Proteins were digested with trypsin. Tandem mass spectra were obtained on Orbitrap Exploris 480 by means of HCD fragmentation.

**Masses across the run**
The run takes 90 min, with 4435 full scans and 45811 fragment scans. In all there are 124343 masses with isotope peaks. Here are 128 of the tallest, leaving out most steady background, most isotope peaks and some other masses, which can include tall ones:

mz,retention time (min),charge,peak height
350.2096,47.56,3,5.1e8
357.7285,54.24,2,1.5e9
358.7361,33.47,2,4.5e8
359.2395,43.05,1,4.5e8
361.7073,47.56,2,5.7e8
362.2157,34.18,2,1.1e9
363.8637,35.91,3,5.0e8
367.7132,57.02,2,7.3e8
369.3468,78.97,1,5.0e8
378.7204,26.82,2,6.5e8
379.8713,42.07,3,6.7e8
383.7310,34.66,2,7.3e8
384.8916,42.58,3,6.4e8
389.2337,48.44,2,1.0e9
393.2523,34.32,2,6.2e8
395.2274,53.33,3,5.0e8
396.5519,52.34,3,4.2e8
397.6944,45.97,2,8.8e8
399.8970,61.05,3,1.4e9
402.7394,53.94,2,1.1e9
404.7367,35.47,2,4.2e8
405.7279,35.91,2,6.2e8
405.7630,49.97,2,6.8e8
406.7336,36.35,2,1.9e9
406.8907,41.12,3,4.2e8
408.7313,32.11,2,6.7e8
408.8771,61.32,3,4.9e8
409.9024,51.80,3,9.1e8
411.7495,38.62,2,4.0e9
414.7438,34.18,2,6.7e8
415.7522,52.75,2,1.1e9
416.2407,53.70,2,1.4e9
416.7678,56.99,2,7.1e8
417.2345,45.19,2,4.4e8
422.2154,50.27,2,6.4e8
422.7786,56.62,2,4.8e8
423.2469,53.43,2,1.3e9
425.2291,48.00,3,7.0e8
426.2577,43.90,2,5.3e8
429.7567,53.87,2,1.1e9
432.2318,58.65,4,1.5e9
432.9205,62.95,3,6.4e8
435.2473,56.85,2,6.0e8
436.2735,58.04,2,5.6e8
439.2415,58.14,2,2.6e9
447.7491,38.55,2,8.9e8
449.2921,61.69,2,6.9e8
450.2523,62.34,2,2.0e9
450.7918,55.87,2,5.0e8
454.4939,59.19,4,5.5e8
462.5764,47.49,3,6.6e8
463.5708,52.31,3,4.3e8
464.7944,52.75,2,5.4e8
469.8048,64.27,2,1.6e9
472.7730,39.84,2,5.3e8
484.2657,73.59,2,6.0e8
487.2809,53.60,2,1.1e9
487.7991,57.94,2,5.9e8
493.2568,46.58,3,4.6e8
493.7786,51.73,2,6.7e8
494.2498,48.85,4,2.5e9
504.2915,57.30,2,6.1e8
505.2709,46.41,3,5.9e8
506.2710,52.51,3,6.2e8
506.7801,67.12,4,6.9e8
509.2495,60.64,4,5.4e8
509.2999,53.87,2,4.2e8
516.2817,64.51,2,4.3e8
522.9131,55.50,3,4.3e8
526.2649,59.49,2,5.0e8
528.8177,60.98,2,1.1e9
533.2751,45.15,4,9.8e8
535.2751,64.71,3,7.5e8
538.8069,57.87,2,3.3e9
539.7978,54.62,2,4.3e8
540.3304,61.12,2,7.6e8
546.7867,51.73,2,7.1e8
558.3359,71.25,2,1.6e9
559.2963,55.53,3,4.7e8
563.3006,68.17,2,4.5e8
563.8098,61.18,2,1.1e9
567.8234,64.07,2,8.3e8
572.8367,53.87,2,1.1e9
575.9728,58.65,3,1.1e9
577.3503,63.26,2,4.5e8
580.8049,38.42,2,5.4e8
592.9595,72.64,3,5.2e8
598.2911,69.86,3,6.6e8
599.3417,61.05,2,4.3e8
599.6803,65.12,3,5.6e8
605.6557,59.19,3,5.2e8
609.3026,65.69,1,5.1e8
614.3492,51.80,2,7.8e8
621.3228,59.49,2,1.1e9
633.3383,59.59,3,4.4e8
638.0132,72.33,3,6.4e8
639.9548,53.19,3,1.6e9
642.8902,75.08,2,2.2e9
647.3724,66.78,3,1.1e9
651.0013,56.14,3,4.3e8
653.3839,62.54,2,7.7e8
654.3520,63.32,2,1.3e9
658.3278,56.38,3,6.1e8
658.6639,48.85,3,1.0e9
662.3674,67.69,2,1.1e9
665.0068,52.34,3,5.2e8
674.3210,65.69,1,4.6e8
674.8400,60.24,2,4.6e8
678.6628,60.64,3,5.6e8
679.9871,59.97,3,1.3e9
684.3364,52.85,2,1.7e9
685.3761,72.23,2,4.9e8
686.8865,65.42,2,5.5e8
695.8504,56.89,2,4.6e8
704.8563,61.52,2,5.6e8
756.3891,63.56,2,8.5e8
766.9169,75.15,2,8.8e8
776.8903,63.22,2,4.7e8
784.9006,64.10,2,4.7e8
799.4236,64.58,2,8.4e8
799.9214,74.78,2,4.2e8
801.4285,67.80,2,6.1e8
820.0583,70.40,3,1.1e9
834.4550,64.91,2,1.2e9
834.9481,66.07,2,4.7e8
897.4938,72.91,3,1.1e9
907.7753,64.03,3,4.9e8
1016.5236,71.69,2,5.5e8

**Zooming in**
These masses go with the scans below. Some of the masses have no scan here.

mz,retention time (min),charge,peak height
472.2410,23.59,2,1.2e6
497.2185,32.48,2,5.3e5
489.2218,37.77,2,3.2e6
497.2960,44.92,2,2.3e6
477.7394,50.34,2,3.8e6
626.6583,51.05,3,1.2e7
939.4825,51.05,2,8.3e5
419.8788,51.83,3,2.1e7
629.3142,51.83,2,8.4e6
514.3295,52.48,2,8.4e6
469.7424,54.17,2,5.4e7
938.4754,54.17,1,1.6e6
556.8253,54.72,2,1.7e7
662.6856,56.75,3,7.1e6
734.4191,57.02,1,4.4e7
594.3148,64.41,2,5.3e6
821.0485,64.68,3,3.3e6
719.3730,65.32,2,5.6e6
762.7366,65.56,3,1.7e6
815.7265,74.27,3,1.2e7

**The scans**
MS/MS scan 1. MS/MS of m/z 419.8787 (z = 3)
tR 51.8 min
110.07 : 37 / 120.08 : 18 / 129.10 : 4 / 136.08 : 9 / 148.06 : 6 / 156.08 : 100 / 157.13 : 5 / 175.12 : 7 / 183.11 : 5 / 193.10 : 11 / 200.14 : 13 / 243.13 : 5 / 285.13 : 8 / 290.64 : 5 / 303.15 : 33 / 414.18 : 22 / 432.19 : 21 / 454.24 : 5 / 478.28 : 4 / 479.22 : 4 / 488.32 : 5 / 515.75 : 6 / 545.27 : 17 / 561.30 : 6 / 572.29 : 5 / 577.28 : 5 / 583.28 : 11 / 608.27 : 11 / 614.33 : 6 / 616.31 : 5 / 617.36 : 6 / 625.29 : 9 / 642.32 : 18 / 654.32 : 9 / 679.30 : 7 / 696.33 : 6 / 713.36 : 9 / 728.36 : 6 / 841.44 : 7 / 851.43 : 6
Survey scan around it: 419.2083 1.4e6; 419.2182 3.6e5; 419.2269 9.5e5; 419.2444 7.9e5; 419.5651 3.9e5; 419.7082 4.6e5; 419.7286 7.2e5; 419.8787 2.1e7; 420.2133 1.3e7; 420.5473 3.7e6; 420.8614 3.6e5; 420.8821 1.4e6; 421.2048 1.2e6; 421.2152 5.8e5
Top candidate: NLREEALEFH
Certainty: 99%
Ion assignments: [(156.08, "y1"), (303.15, "y2"), (432.19, "y3"), (545.27, "y4"), (616.31, "y5"), (515.75, "y8²⁺"), (572.29, "y9²⁺"), (642.32, "b5"), (713.36, "b6"), (285.13, "y2-H2O"), (414.18, "y3-H2O"), (625.29, "b5-NH3"), (696.33, "b6-NH3"), (200.14, "a2"), (614.33, "a5"), (243.13, "int(LE)"), (110.07, "Imm-H"), (120.08, "Imm-F")]

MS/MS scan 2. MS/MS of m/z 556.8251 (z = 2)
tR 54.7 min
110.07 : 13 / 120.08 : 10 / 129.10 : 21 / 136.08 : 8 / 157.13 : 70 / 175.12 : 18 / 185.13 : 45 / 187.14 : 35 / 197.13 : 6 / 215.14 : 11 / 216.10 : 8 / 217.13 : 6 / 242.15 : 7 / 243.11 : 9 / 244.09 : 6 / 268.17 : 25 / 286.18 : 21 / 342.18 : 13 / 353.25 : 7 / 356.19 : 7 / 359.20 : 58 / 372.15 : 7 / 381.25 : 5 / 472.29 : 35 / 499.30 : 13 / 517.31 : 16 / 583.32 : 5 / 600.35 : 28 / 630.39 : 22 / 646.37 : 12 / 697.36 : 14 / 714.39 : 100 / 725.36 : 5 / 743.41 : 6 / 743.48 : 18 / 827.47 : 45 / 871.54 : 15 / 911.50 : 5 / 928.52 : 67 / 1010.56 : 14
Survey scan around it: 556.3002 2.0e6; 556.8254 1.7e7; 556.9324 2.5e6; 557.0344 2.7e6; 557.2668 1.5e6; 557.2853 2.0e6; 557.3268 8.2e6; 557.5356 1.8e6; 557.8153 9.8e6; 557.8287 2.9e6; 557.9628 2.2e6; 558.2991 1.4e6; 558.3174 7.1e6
Top candidate: ALTLNQLPSR
Certainty: 99%
Ion assignments: [(175.12, "y1"), (359.20, "y3"), (472.29, "y4"), (600.35, "y5"), (714.39, "y6"), (827.47, "y7"), (928.52, "y8"), (185.13, "b2"), (286.18, "b3"), (342.18, "y3-NH3"), (583.32, "y5-NH3"), (697.36, "y6-NH3"), (911.50, "y8-NH3"), (268.17, "b3-H2O"), (381.25, "b4-H2O"), (157.13, "a2"), (187.14, "int(LT-CO)"), (197.13, "int(LT-H2O)"), (215.14, "int(LT)"), (242.15, "int(QL)"), (243.11, "int(NQ)"), (356.19, "int(LNQ)")]
Another precursor seems to contribute: NEQLIQLTR, charge 2, m/z 557.82; its peaks: b2 244.09, b3 372.15, y4 517.31, y5 630.39, y6 743.48, y7 871.54

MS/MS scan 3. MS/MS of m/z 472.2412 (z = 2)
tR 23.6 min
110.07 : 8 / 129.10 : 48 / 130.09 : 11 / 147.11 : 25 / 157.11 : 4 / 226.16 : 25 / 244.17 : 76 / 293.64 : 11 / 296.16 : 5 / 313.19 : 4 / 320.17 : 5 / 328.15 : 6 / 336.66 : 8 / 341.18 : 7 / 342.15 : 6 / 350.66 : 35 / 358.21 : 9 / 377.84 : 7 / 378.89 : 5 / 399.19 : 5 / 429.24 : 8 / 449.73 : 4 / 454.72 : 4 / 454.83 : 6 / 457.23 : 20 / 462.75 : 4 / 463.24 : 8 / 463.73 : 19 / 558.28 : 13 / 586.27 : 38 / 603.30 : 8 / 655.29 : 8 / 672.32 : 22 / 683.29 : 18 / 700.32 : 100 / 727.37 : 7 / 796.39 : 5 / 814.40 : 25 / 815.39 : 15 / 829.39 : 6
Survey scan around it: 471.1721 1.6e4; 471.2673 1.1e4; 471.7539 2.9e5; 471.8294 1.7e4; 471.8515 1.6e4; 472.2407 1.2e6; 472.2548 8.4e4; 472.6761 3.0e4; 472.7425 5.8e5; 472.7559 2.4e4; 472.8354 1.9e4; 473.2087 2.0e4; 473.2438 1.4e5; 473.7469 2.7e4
Top candidate: RYHENPK
Certainty: 98%
Ion assignments: [(147.11, "y1"), (244.17, "y2"), (358.21, "y3"), (320.17, "b2"), (457.23, "b3"), (586.27, "b4"), (293.64, "b4²⁺"), (700.32, "b5"), (350.66, "b5²⁺"), (399.19, "b6²⁺"), (129.10, "y1-H2O"), (130.09, "y1-NH3"), (226.16, "y2-H2O"), (341.18, "y3-NH3"), (683.29, "b5-NH3"), (342.15, "b5-NH3²⁺"), (429.24, "a3"), (558.28, "a4"), (672.32, "a5"), (463.24, "parent-H2O²⁺"), (463.73, "parent-NH3²⁺"), (110.07, "Imm-H")]

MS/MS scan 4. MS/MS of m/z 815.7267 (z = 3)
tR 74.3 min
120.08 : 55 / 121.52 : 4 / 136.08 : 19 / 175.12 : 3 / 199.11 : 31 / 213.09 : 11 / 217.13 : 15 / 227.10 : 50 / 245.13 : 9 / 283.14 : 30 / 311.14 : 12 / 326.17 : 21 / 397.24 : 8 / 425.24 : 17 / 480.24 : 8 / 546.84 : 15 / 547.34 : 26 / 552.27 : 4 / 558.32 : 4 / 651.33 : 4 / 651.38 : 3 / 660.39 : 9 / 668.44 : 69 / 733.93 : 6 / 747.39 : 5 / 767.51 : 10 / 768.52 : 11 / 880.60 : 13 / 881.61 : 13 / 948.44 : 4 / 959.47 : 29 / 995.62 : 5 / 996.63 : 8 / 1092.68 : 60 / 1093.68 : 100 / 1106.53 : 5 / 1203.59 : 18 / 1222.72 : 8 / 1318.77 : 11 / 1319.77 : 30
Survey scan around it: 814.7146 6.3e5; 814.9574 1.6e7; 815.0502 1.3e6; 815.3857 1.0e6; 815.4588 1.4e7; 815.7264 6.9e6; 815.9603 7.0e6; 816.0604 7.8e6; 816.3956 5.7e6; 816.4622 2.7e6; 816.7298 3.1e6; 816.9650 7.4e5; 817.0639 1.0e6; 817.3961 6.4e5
Top candidate: AQGAYLASDAFFPFPDSLEEAAK
Certainty: 60%
Ion assignments: [(747.39, "y7"), (959.47, "y9"), (480.24, "y9²⁺"), (1106.53, "y10"), (1203.59, "y11"), (948.44, "b10"), (120.08, "Imm-F"), (136.08, "Imm-Y")]
Another precursor seems to contribute: YFPEPDLVPLVIAR, charge 2, m/z 814.96; its peaks: y1 175.12, b2 311.14, y6 668.44, y7 767.51, y8 880.60, y9 995.62, y10 1092.68, y12 1318.77

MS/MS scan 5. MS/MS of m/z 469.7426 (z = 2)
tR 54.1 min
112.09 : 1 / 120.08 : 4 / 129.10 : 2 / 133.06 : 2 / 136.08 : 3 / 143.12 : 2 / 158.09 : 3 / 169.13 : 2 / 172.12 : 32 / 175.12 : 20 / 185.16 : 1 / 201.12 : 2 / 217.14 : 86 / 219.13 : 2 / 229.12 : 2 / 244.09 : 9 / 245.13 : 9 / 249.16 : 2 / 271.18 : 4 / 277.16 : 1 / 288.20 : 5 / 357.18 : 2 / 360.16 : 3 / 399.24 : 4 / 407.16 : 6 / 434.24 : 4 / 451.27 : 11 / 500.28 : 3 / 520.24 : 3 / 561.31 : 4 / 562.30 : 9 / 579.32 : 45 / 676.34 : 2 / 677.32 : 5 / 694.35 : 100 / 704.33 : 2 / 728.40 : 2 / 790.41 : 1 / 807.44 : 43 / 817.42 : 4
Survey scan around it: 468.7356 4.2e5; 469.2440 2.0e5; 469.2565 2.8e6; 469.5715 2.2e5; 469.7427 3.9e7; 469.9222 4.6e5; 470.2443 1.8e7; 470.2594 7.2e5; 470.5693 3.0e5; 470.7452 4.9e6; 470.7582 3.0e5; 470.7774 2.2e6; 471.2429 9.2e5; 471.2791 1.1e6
Top candidate: MLDQYLR
Certainty: 99%
Ion assignments: [(175.12, "y1"), (288.20, "y2"), (451.27, "y3"), (579.32, "y4"), (694.35, "y5"), (807.44, "y6"), (245.13, "b2"), (360.16, "b3"), (158.09, "y1-NH3"), (271.18, "y2-NH3"), (434.24, "y3-NH3"), (561.31, "y4-H2O"), (562.30, "y4-NH3"), (676.34, "y5-H2O"), (677.32, "y5-NH3"), (790.41, "y6-NH3"), (217.14, "a2"), (201.12, "int(LD-CO)"), (229.12, "int(LD)"), (244.09, "int(DQ)"), (249.16, "int(YL-CO)"), (277.16, "int(YL)"), (357.18, "int(LDQ)"), (407.16, "int(DQY)"), (520.24, "int(LDQY)"), (112.09, "Imm-R-NH3"), (136.08, "Imm-Y")]

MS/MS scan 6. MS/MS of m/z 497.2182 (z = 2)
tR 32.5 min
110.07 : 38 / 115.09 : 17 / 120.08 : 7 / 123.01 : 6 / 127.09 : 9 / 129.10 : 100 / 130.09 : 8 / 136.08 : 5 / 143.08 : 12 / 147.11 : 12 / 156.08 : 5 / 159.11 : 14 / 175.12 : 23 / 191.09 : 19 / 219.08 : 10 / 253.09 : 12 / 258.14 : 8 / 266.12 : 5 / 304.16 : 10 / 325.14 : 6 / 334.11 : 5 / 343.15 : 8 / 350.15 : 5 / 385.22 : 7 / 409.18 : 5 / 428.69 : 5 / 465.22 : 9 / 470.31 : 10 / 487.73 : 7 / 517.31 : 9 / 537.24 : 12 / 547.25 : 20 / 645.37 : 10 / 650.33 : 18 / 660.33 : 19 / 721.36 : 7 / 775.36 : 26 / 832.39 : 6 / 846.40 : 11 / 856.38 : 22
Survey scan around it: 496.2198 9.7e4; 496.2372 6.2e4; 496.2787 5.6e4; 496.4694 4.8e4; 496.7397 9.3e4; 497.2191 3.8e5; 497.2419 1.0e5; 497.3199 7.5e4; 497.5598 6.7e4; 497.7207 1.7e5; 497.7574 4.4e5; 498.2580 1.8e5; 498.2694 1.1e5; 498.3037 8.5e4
Top candidate: M(+15.99)ADINEER
Certainty: 99%
Ion assignments: [(175.12, "y1"), (304.16, "y2"), (547.25, "y4"), (660.33, "y5"), (775.36, "y6"), (846.40, "y7"), (219.08, "b2"), (334.11, "b3"), (191.09, "a2"), (465.22, "parent-CH4SO²⁺")]

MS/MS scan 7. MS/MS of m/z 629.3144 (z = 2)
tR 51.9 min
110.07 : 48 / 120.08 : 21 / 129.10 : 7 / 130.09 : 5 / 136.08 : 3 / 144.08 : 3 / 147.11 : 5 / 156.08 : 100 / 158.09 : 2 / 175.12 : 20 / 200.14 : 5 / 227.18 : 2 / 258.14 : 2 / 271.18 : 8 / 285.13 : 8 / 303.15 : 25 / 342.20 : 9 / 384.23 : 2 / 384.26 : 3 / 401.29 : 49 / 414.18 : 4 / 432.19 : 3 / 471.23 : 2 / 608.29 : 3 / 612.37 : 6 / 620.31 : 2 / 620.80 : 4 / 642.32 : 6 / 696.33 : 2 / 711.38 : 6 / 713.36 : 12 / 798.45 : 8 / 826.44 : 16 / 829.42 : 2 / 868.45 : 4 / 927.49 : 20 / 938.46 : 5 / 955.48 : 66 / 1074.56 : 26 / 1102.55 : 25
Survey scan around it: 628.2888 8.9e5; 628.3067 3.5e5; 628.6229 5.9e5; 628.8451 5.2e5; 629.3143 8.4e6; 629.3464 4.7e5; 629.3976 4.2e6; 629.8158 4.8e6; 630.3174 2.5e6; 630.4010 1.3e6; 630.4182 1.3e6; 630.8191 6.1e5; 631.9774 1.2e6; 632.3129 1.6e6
The same neutral mass as scan 1, in a different charge state and at about the same time. The peaks in common include that scan's b5, b6, y1, y2 and y3.
Top candidate: NLREEALEFH
Certainty: 99%
Ion assignments: [(156.08, "y1"), (303.15, "y2"), (432.19, "y3"), (384.23, "b3"), (642.32, "b5"), (713.36, "b6"), (826.44, "b7"), (955.48, "b8"), (1102.55, "b9"), (285.13, "y2-H2O"), (414.18, "y3-H2O"), (696.33, "b6-NH3"), (938.46, "b8-NH3"), (200.14, "a2"), (798.45, "a7"), (927.49, "a8"), (1074.56, "a9"), (620.31, "parent-H2O²⁺"), (620.80, "parent-NH3²⁺"), (110.07, "Imm-H"), (120.08, "Imm-F")]

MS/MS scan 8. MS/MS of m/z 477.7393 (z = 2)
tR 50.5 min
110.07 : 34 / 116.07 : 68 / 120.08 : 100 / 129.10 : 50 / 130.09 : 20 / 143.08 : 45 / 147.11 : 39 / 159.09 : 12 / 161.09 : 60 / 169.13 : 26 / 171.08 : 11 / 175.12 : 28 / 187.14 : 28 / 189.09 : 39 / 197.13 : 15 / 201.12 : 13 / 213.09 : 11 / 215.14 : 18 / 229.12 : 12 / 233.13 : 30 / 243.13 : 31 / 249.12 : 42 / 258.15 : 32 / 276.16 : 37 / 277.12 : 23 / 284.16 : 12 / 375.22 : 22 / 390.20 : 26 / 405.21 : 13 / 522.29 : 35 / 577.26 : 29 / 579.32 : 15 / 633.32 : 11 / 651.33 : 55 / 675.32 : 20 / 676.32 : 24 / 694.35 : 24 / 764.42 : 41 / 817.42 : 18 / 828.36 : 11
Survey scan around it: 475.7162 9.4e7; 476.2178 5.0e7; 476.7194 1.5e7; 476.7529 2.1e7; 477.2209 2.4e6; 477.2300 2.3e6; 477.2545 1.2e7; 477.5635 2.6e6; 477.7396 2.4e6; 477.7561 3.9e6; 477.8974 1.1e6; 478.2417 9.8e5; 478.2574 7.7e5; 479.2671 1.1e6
Compared with scan 5, the neutral mass is about 15.99 Da heavier. Shared peaks include scan 5's y1, y4 and y5.
Top candidate: M(+15.99)LDQYLR
Certainty: 90%
Ion assignments: [(175.12, "y1"), (579.32, "y4"), (694.35, "y5"), (197.13, "b2-CH4SO"), (233.13, "a2")]

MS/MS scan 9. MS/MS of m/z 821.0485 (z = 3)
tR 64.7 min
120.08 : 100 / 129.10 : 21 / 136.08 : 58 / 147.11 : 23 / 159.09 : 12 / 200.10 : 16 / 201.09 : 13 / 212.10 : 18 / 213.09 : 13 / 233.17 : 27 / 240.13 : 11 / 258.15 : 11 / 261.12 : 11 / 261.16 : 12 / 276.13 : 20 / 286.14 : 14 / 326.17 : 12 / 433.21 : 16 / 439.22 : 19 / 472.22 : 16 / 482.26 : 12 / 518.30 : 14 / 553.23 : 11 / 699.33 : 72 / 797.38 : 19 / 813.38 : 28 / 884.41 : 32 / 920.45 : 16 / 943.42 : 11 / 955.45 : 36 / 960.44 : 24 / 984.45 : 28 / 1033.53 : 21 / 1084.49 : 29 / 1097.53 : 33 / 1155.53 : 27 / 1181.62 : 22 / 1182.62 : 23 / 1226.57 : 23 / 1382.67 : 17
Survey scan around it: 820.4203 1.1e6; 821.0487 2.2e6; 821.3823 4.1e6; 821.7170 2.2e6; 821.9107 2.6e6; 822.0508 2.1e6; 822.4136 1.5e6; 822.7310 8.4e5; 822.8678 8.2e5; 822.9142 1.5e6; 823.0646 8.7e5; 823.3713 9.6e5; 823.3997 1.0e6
Top candidate: GTAQNPDIYFQAAEAANPYYEK
Certainty: 99%
Ion assignments: [(147.11, "y1"), (439.22, "y3"), (699.33, "y5"), (813.38, "y6"), (884.41, "y7"), (955.45, "y8"), (1084.49, "y9"), (1155.53, "y10"), (1226.57, "y11"), (472.22, "b5"), (797.38, "b8"), (960.44, "b9"), (129.10, "y1-H2O"), (258.15, "y2-H2O"), (212.10, "b3-H2O"), (943.42, "b9-NH3"), (200.10, "int(AQ)"), (201.09, "int(AE)"), (213.09, "int(PD)"), (261.12, "int(PY)"), (276.13, "int(FQ)"), (326.17, "int(PDI)"), (553.23, "int(PYYE)"), (120.08, "Imm-F"), (136.08, "Imm-Y")]
Another precursor seems to contribute: LFDGIINM(+15.99)ENGYIK, charge 2, m/z 821.91; its peaks: b2 261.16, b4 433.21, y8 984.45, y9 1097.53, y12 1382.67

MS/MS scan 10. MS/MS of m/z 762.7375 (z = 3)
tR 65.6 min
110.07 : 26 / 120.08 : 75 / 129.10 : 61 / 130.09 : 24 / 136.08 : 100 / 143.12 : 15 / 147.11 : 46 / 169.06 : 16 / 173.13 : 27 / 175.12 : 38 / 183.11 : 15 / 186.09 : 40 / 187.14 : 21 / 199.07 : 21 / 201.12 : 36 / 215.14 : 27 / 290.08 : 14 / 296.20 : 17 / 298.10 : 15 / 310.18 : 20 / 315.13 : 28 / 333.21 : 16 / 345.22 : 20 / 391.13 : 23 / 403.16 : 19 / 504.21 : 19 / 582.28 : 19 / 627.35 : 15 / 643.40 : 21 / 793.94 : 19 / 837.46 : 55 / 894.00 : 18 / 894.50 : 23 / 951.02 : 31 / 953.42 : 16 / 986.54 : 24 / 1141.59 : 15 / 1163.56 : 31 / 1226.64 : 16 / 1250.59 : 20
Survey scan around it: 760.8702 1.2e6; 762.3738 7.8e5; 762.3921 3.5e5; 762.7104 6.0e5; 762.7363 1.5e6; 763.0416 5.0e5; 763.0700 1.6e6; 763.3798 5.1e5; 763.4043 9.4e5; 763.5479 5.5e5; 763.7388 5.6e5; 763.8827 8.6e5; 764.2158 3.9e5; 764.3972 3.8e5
Top candidate: ANEANLSGEDIREGLTAVISVK
Certainty: 90%
Ion assignments: [(147.11, "y1"), (333.21, "y3"), (643.40, "y12²⁺"), (793.94, "y15²⁺"), (837.46, "y16²⁺"), (894.00, "y17²⁺"), (951.02, "y18²⁺"), (986.54, "y19²⁺"), (186.09, "b2"), (315.13, "b3"), (129.10, "y1-H2O"), (130.09, "y1-NH3"), (215.14, "y4-NH3²⁺"), (169.06, "b2-NH3"), (298.10, "b3-NH3"), (894.50, "y17²⁺ iso1")]

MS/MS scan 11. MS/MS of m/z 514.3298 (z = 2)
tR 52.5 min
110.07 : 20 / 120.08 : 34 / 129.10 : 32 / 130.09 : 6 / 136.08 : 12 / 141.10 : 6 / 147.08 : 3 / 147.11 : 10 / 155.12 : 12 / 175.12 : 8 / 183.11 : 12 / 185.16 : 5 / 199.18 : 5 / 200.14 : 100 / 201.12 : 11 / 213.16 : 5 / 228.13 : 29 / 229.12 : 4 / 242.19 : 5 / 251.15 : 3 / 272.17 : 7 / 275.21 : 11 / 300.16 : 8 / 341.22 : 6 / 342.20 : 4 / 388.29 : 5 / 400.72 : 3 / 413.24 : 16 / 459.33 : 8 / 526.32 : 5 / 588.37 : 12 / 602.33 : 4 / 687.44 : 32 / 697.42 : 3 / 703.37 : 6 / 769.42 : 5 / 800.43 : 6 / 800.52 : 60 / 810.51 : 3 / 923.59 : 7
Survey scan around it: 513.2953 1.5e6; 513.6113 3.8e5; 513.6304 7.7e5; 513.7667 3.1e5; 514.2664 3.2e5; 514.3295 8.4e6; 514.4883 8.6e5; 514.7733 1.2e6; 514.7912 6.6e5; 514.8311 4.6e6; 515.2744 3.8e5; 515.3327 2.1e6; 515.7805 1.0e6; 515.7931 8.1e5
Top candidate: NIIVEALKK
Certainty: 99%
Ion assignments: [(147.11, "y1"), (275.21, "y2"), (388.29, "y3"), (459.33, "y4"), (588.37, "y5"), (687.44, "y6"), (800.52, "y7"), (228.13, "b2"), (341.22, "b3"), (129.10, "y1-H2O"), (130.09, "y1-NH3"), (200.14, "a2"), (185.16, "int(IV-CO)"), (201.12, "int(VE-CO)"), (213.16, "int(IV)"), (229.12, "int(VE)"), (242.19, "int(LK)"), (300.16, "int(VEA)"), (342.20, "int(IVE)"), (413.24, "int(IVEA)")]

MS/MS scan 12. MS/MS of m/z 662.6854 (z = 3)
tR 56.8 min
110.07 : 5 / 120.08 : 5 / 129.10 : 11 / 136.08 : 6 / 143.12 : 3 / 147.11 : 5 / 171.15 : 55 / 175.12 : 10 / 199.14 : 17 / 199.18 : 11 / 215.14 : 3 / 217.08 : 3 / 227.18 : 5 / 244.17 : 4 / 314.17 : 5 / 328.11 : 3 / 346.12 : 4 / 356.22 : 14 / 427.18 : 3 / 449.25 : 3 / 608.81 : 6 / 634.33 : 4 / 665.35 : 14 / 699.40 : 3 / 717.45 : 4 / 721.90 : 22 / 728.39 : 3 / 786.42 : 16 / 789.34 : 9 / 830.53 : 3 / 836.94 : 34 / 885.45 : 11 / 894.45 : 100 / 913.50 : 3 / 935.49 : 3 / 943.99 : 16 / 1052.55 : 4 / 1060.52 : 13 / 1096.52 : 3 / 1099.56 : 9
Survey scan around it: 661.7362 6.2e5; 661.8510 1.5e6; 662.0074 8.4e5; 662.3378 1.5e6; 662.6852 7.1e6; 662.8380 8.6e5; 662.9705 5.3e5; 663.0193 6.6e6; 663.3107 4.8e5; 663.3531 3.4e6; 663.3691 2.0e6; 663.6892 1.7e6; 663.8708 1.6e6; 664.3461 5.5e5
Top candidate: VVDTEIIRPQSNPFSQR
Certainty: 99%
Ion assignments: [(175.12, "y1"), (634.33, "y5"), (1060.52, "y9"), (608.81, "y10²⁺"), (665.35, "y11²⁺"), (721.90, "y12²⁺"), (786.42, "y13²⁺"), (836.94, "y14²⁺"), (894.45, "y15²⁺"), (943.99, "y16²⁺"), (199.14, "b2"), (314.17, "b3"), (885.45, "y15-H2O²⁺"), (171.15, "a2"), (199.18, "int(II-CO)"), (217.08, "int(DT)"), (227.18, "int(II)"), (328.11, "int(DTE-H2O)"), (346.12, "int(DTE)"), (356.22, "int(EII)"), (120.08, "Imm-F")]

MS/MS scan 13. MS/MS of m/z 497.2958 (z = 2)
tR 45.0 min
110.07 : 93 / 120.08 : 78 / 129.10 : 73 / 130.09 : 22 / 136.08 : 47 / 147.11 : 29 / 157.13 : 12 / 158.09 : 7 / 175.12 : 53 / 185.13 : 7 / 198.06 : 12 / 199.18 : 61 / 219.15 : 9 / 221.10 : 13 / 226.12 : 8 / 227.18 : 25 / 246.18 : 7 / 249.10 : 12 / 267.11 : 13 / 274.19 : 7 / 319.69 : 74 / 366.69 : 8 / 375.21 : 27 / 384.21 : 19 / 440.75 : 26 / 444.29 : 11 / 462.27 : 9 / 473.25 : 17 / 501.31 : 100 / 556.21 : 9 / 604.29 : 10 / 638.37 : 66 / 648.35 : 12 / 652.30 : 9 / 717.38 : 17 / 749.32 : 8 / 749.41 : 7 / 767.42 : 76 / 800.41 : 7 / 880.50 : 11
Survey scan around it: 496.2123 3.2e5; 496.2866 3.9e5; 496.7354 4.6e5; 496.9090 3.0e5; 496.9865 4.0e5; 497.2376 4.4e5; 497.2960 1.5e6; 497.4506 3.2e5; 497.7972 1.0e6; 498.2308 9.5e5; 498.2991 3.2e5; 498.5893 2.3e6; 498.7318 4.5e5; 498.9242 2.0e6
Top candidate: no peptide assigned

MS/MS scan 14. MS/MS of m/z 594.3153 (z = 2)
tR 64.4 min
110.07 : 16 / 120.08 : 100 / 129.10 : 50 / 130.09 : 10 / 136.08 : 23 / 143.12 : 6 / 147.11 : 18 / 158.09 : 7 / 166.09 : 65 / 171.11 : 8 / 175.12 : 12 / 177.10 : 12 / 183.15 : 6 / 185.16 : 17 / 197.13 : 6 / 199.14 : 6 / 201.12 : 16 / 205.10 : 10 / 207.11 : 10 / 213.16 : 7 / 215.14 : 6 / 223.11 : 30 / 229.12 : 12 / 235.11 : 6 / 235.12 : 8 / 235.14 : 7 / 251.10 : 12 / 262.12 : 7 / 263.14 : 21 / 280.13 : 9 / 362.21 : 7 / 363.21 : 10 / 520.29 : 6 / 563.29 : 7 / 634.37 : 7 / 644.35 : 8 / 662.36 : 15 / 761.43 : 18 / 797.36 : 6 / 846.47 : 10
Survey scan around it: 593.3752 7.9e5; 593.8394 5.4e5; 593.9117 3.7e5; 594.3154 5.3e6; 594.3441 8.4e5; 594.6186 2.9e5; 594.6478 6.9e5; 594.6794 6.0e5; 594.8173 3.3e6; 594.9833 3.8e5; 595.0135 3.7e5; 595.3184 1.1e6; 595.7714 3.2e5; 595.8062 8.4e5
Top candidate: IGAPHSVVFGGF
Certainty: 99%
Ion assignments: [(166.09, "y1"), (223.11, "y2"), (280.13, "y3"), (171.11, "b2"), (563.29, "b6"), (662.36, "b7"), (761.43, "b8"), (205.10, "y2-H2O"), (262.12, "y3-H2O"), (644.35, "b7-H2O"), (143.12, "a2"), (634.37, "a7"), (199.14, "int(VV)"), (235.12, "int(PH)"), (520.29, "int(PHSVV)"), (110.07, "Imm-H"), (120.08, "Imm-F")]

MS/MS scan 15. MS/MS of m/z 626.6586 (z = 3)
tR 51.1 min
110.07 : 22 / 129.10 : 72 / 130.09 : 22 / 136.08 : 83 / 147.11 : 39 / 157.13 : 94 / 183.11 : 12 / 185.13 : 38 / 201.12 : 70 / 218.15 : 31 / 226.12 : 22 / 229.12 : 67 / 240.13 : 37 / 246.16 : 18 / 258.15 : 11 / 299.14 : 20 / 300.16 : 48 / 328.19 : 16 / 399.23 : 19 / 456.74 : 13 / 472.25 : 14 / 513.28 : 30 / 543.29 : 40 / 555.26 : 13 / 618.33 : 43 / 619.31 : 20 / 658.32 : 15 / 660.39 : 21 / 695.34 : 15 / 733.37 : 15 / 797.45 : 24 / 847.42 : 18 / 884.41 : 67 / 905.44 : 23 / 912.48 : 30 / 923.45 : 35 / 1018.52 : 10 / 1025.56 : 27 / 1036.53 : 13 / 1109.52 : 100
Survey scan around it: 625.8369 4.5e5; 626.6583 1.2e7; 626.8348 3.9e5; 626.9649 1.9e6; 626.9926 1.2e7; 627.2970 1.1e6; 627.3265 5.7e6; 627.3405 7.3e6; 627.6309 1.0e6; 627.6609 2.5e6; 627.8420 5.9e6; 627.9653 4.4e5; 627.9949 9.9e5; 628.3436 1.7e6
Top candidate: ALDLVEKPQPEDAPEAR
Certainty: 99%
Ion assignments: [(246.16, "y2"), (472.25, "y4"), (543.29, "y5"), (658.32, "y6"), (884.41, "y8"), (1109.52, "y10"), (555.26, "y10²⁺"), (619.31, "y11²⁺"), (733.37, "y13²⁺"), (847.42, "y15²⁺"), (185.13, "b2"), (300.16, "b3"), (157.13, "a2"), (328.19, "int(DLV)")]

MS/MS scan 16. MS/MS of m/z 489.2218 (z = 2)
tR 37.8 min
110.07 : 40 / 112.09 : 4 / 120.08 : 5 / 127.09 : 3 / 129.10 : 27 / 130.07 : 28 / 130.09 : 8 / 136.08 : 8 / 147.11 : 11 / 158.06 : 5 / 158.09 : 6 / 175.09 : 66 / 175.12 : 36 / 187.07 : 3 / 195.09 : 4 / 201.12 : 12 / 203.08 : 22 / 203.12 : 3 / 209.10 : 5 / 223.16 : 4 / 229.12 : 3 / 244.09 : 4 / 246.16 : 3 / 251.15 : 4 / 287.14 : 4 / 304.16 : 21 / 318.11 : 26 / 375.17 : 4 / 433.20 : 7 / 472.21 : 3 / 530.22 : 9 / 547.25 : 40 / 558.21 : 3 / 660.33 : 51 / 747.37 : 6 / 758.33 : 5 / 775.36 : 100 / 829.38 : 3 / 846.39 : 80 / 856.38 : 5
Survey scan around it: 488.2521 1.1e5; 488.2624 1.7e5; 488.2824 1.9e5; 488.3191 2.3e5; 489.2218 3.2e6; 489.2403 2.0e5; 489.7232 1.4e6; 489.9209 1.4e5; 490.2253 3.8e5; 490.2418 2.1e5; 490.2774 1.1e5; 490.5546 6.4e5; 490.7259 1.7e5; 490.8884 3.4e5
Compared with scan 6, this peptide measures about 15.99 Da lighter. Recurring here: that scan's y1, y2, y4, y5, y6 and y7. Moved by the same mass: that scan's b2 to 203.08, b3 to 318.11.
Top candidate: MADINEER
Certainty: 99%
Ion assignments: [(175.12, "y1"), (304.16, "y2"), (433.20, "y3"), (547.25, "y4"), (660.33, "y5"), (775.36, "y6"), (846.39, "y7"), (203.08, "b2"), (318.11, "b3"), (158.09, "y1-NH3"), (287.14, "y2-NH3"), (530.22, "y4-NH3"), (758.33, "y6-NH3"), (829.38, "y7-NH3"), (175.09, "a2"), (187.07, "int(AD)"), (201.12, "int(DI-CO)"), (229.12, "int(DI)"), (244.09, "int(NE)"), (472.21, "int(DINE)"), (112.09, "Imm-R-NH3")]

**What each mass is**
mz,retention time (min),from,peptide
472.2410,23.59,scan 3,RYHENPK
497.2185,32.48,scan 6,M(+15.99)ADINEER
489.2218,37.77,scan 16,MADINEER
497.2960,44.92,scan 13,unknown
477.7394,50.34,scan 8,M(+15.99)LDQYLR
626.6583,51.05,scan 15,ALDLVEKPQPEDAPEAR
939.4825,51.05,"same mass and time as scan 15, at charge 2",ALDLVEKPQPEDAPEAR
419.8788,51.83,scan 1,NLREEALEFH
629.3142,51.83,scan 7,NLREEALEFH
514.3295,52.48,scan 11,NIIVEALKK
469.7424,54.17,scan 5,MLDQYLR
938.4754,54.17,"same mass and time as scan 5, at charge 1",MLDQYLR
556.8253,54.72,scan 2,ALTLNQLPSR
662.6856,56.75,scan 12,VVDTEIIRPQSNPFSQR
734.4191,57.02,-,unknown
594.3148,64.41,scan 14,IGAPHSVVFGGF
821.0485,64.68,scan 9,GTAQNPDIYFQAAEAANPYYEK
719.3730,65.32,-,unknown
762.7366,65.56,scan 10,ANEANLSGEDIREGLTAVISVK
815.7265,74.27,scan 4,AQGAYLASDAFFPFPDSLEEAAK (uncertain)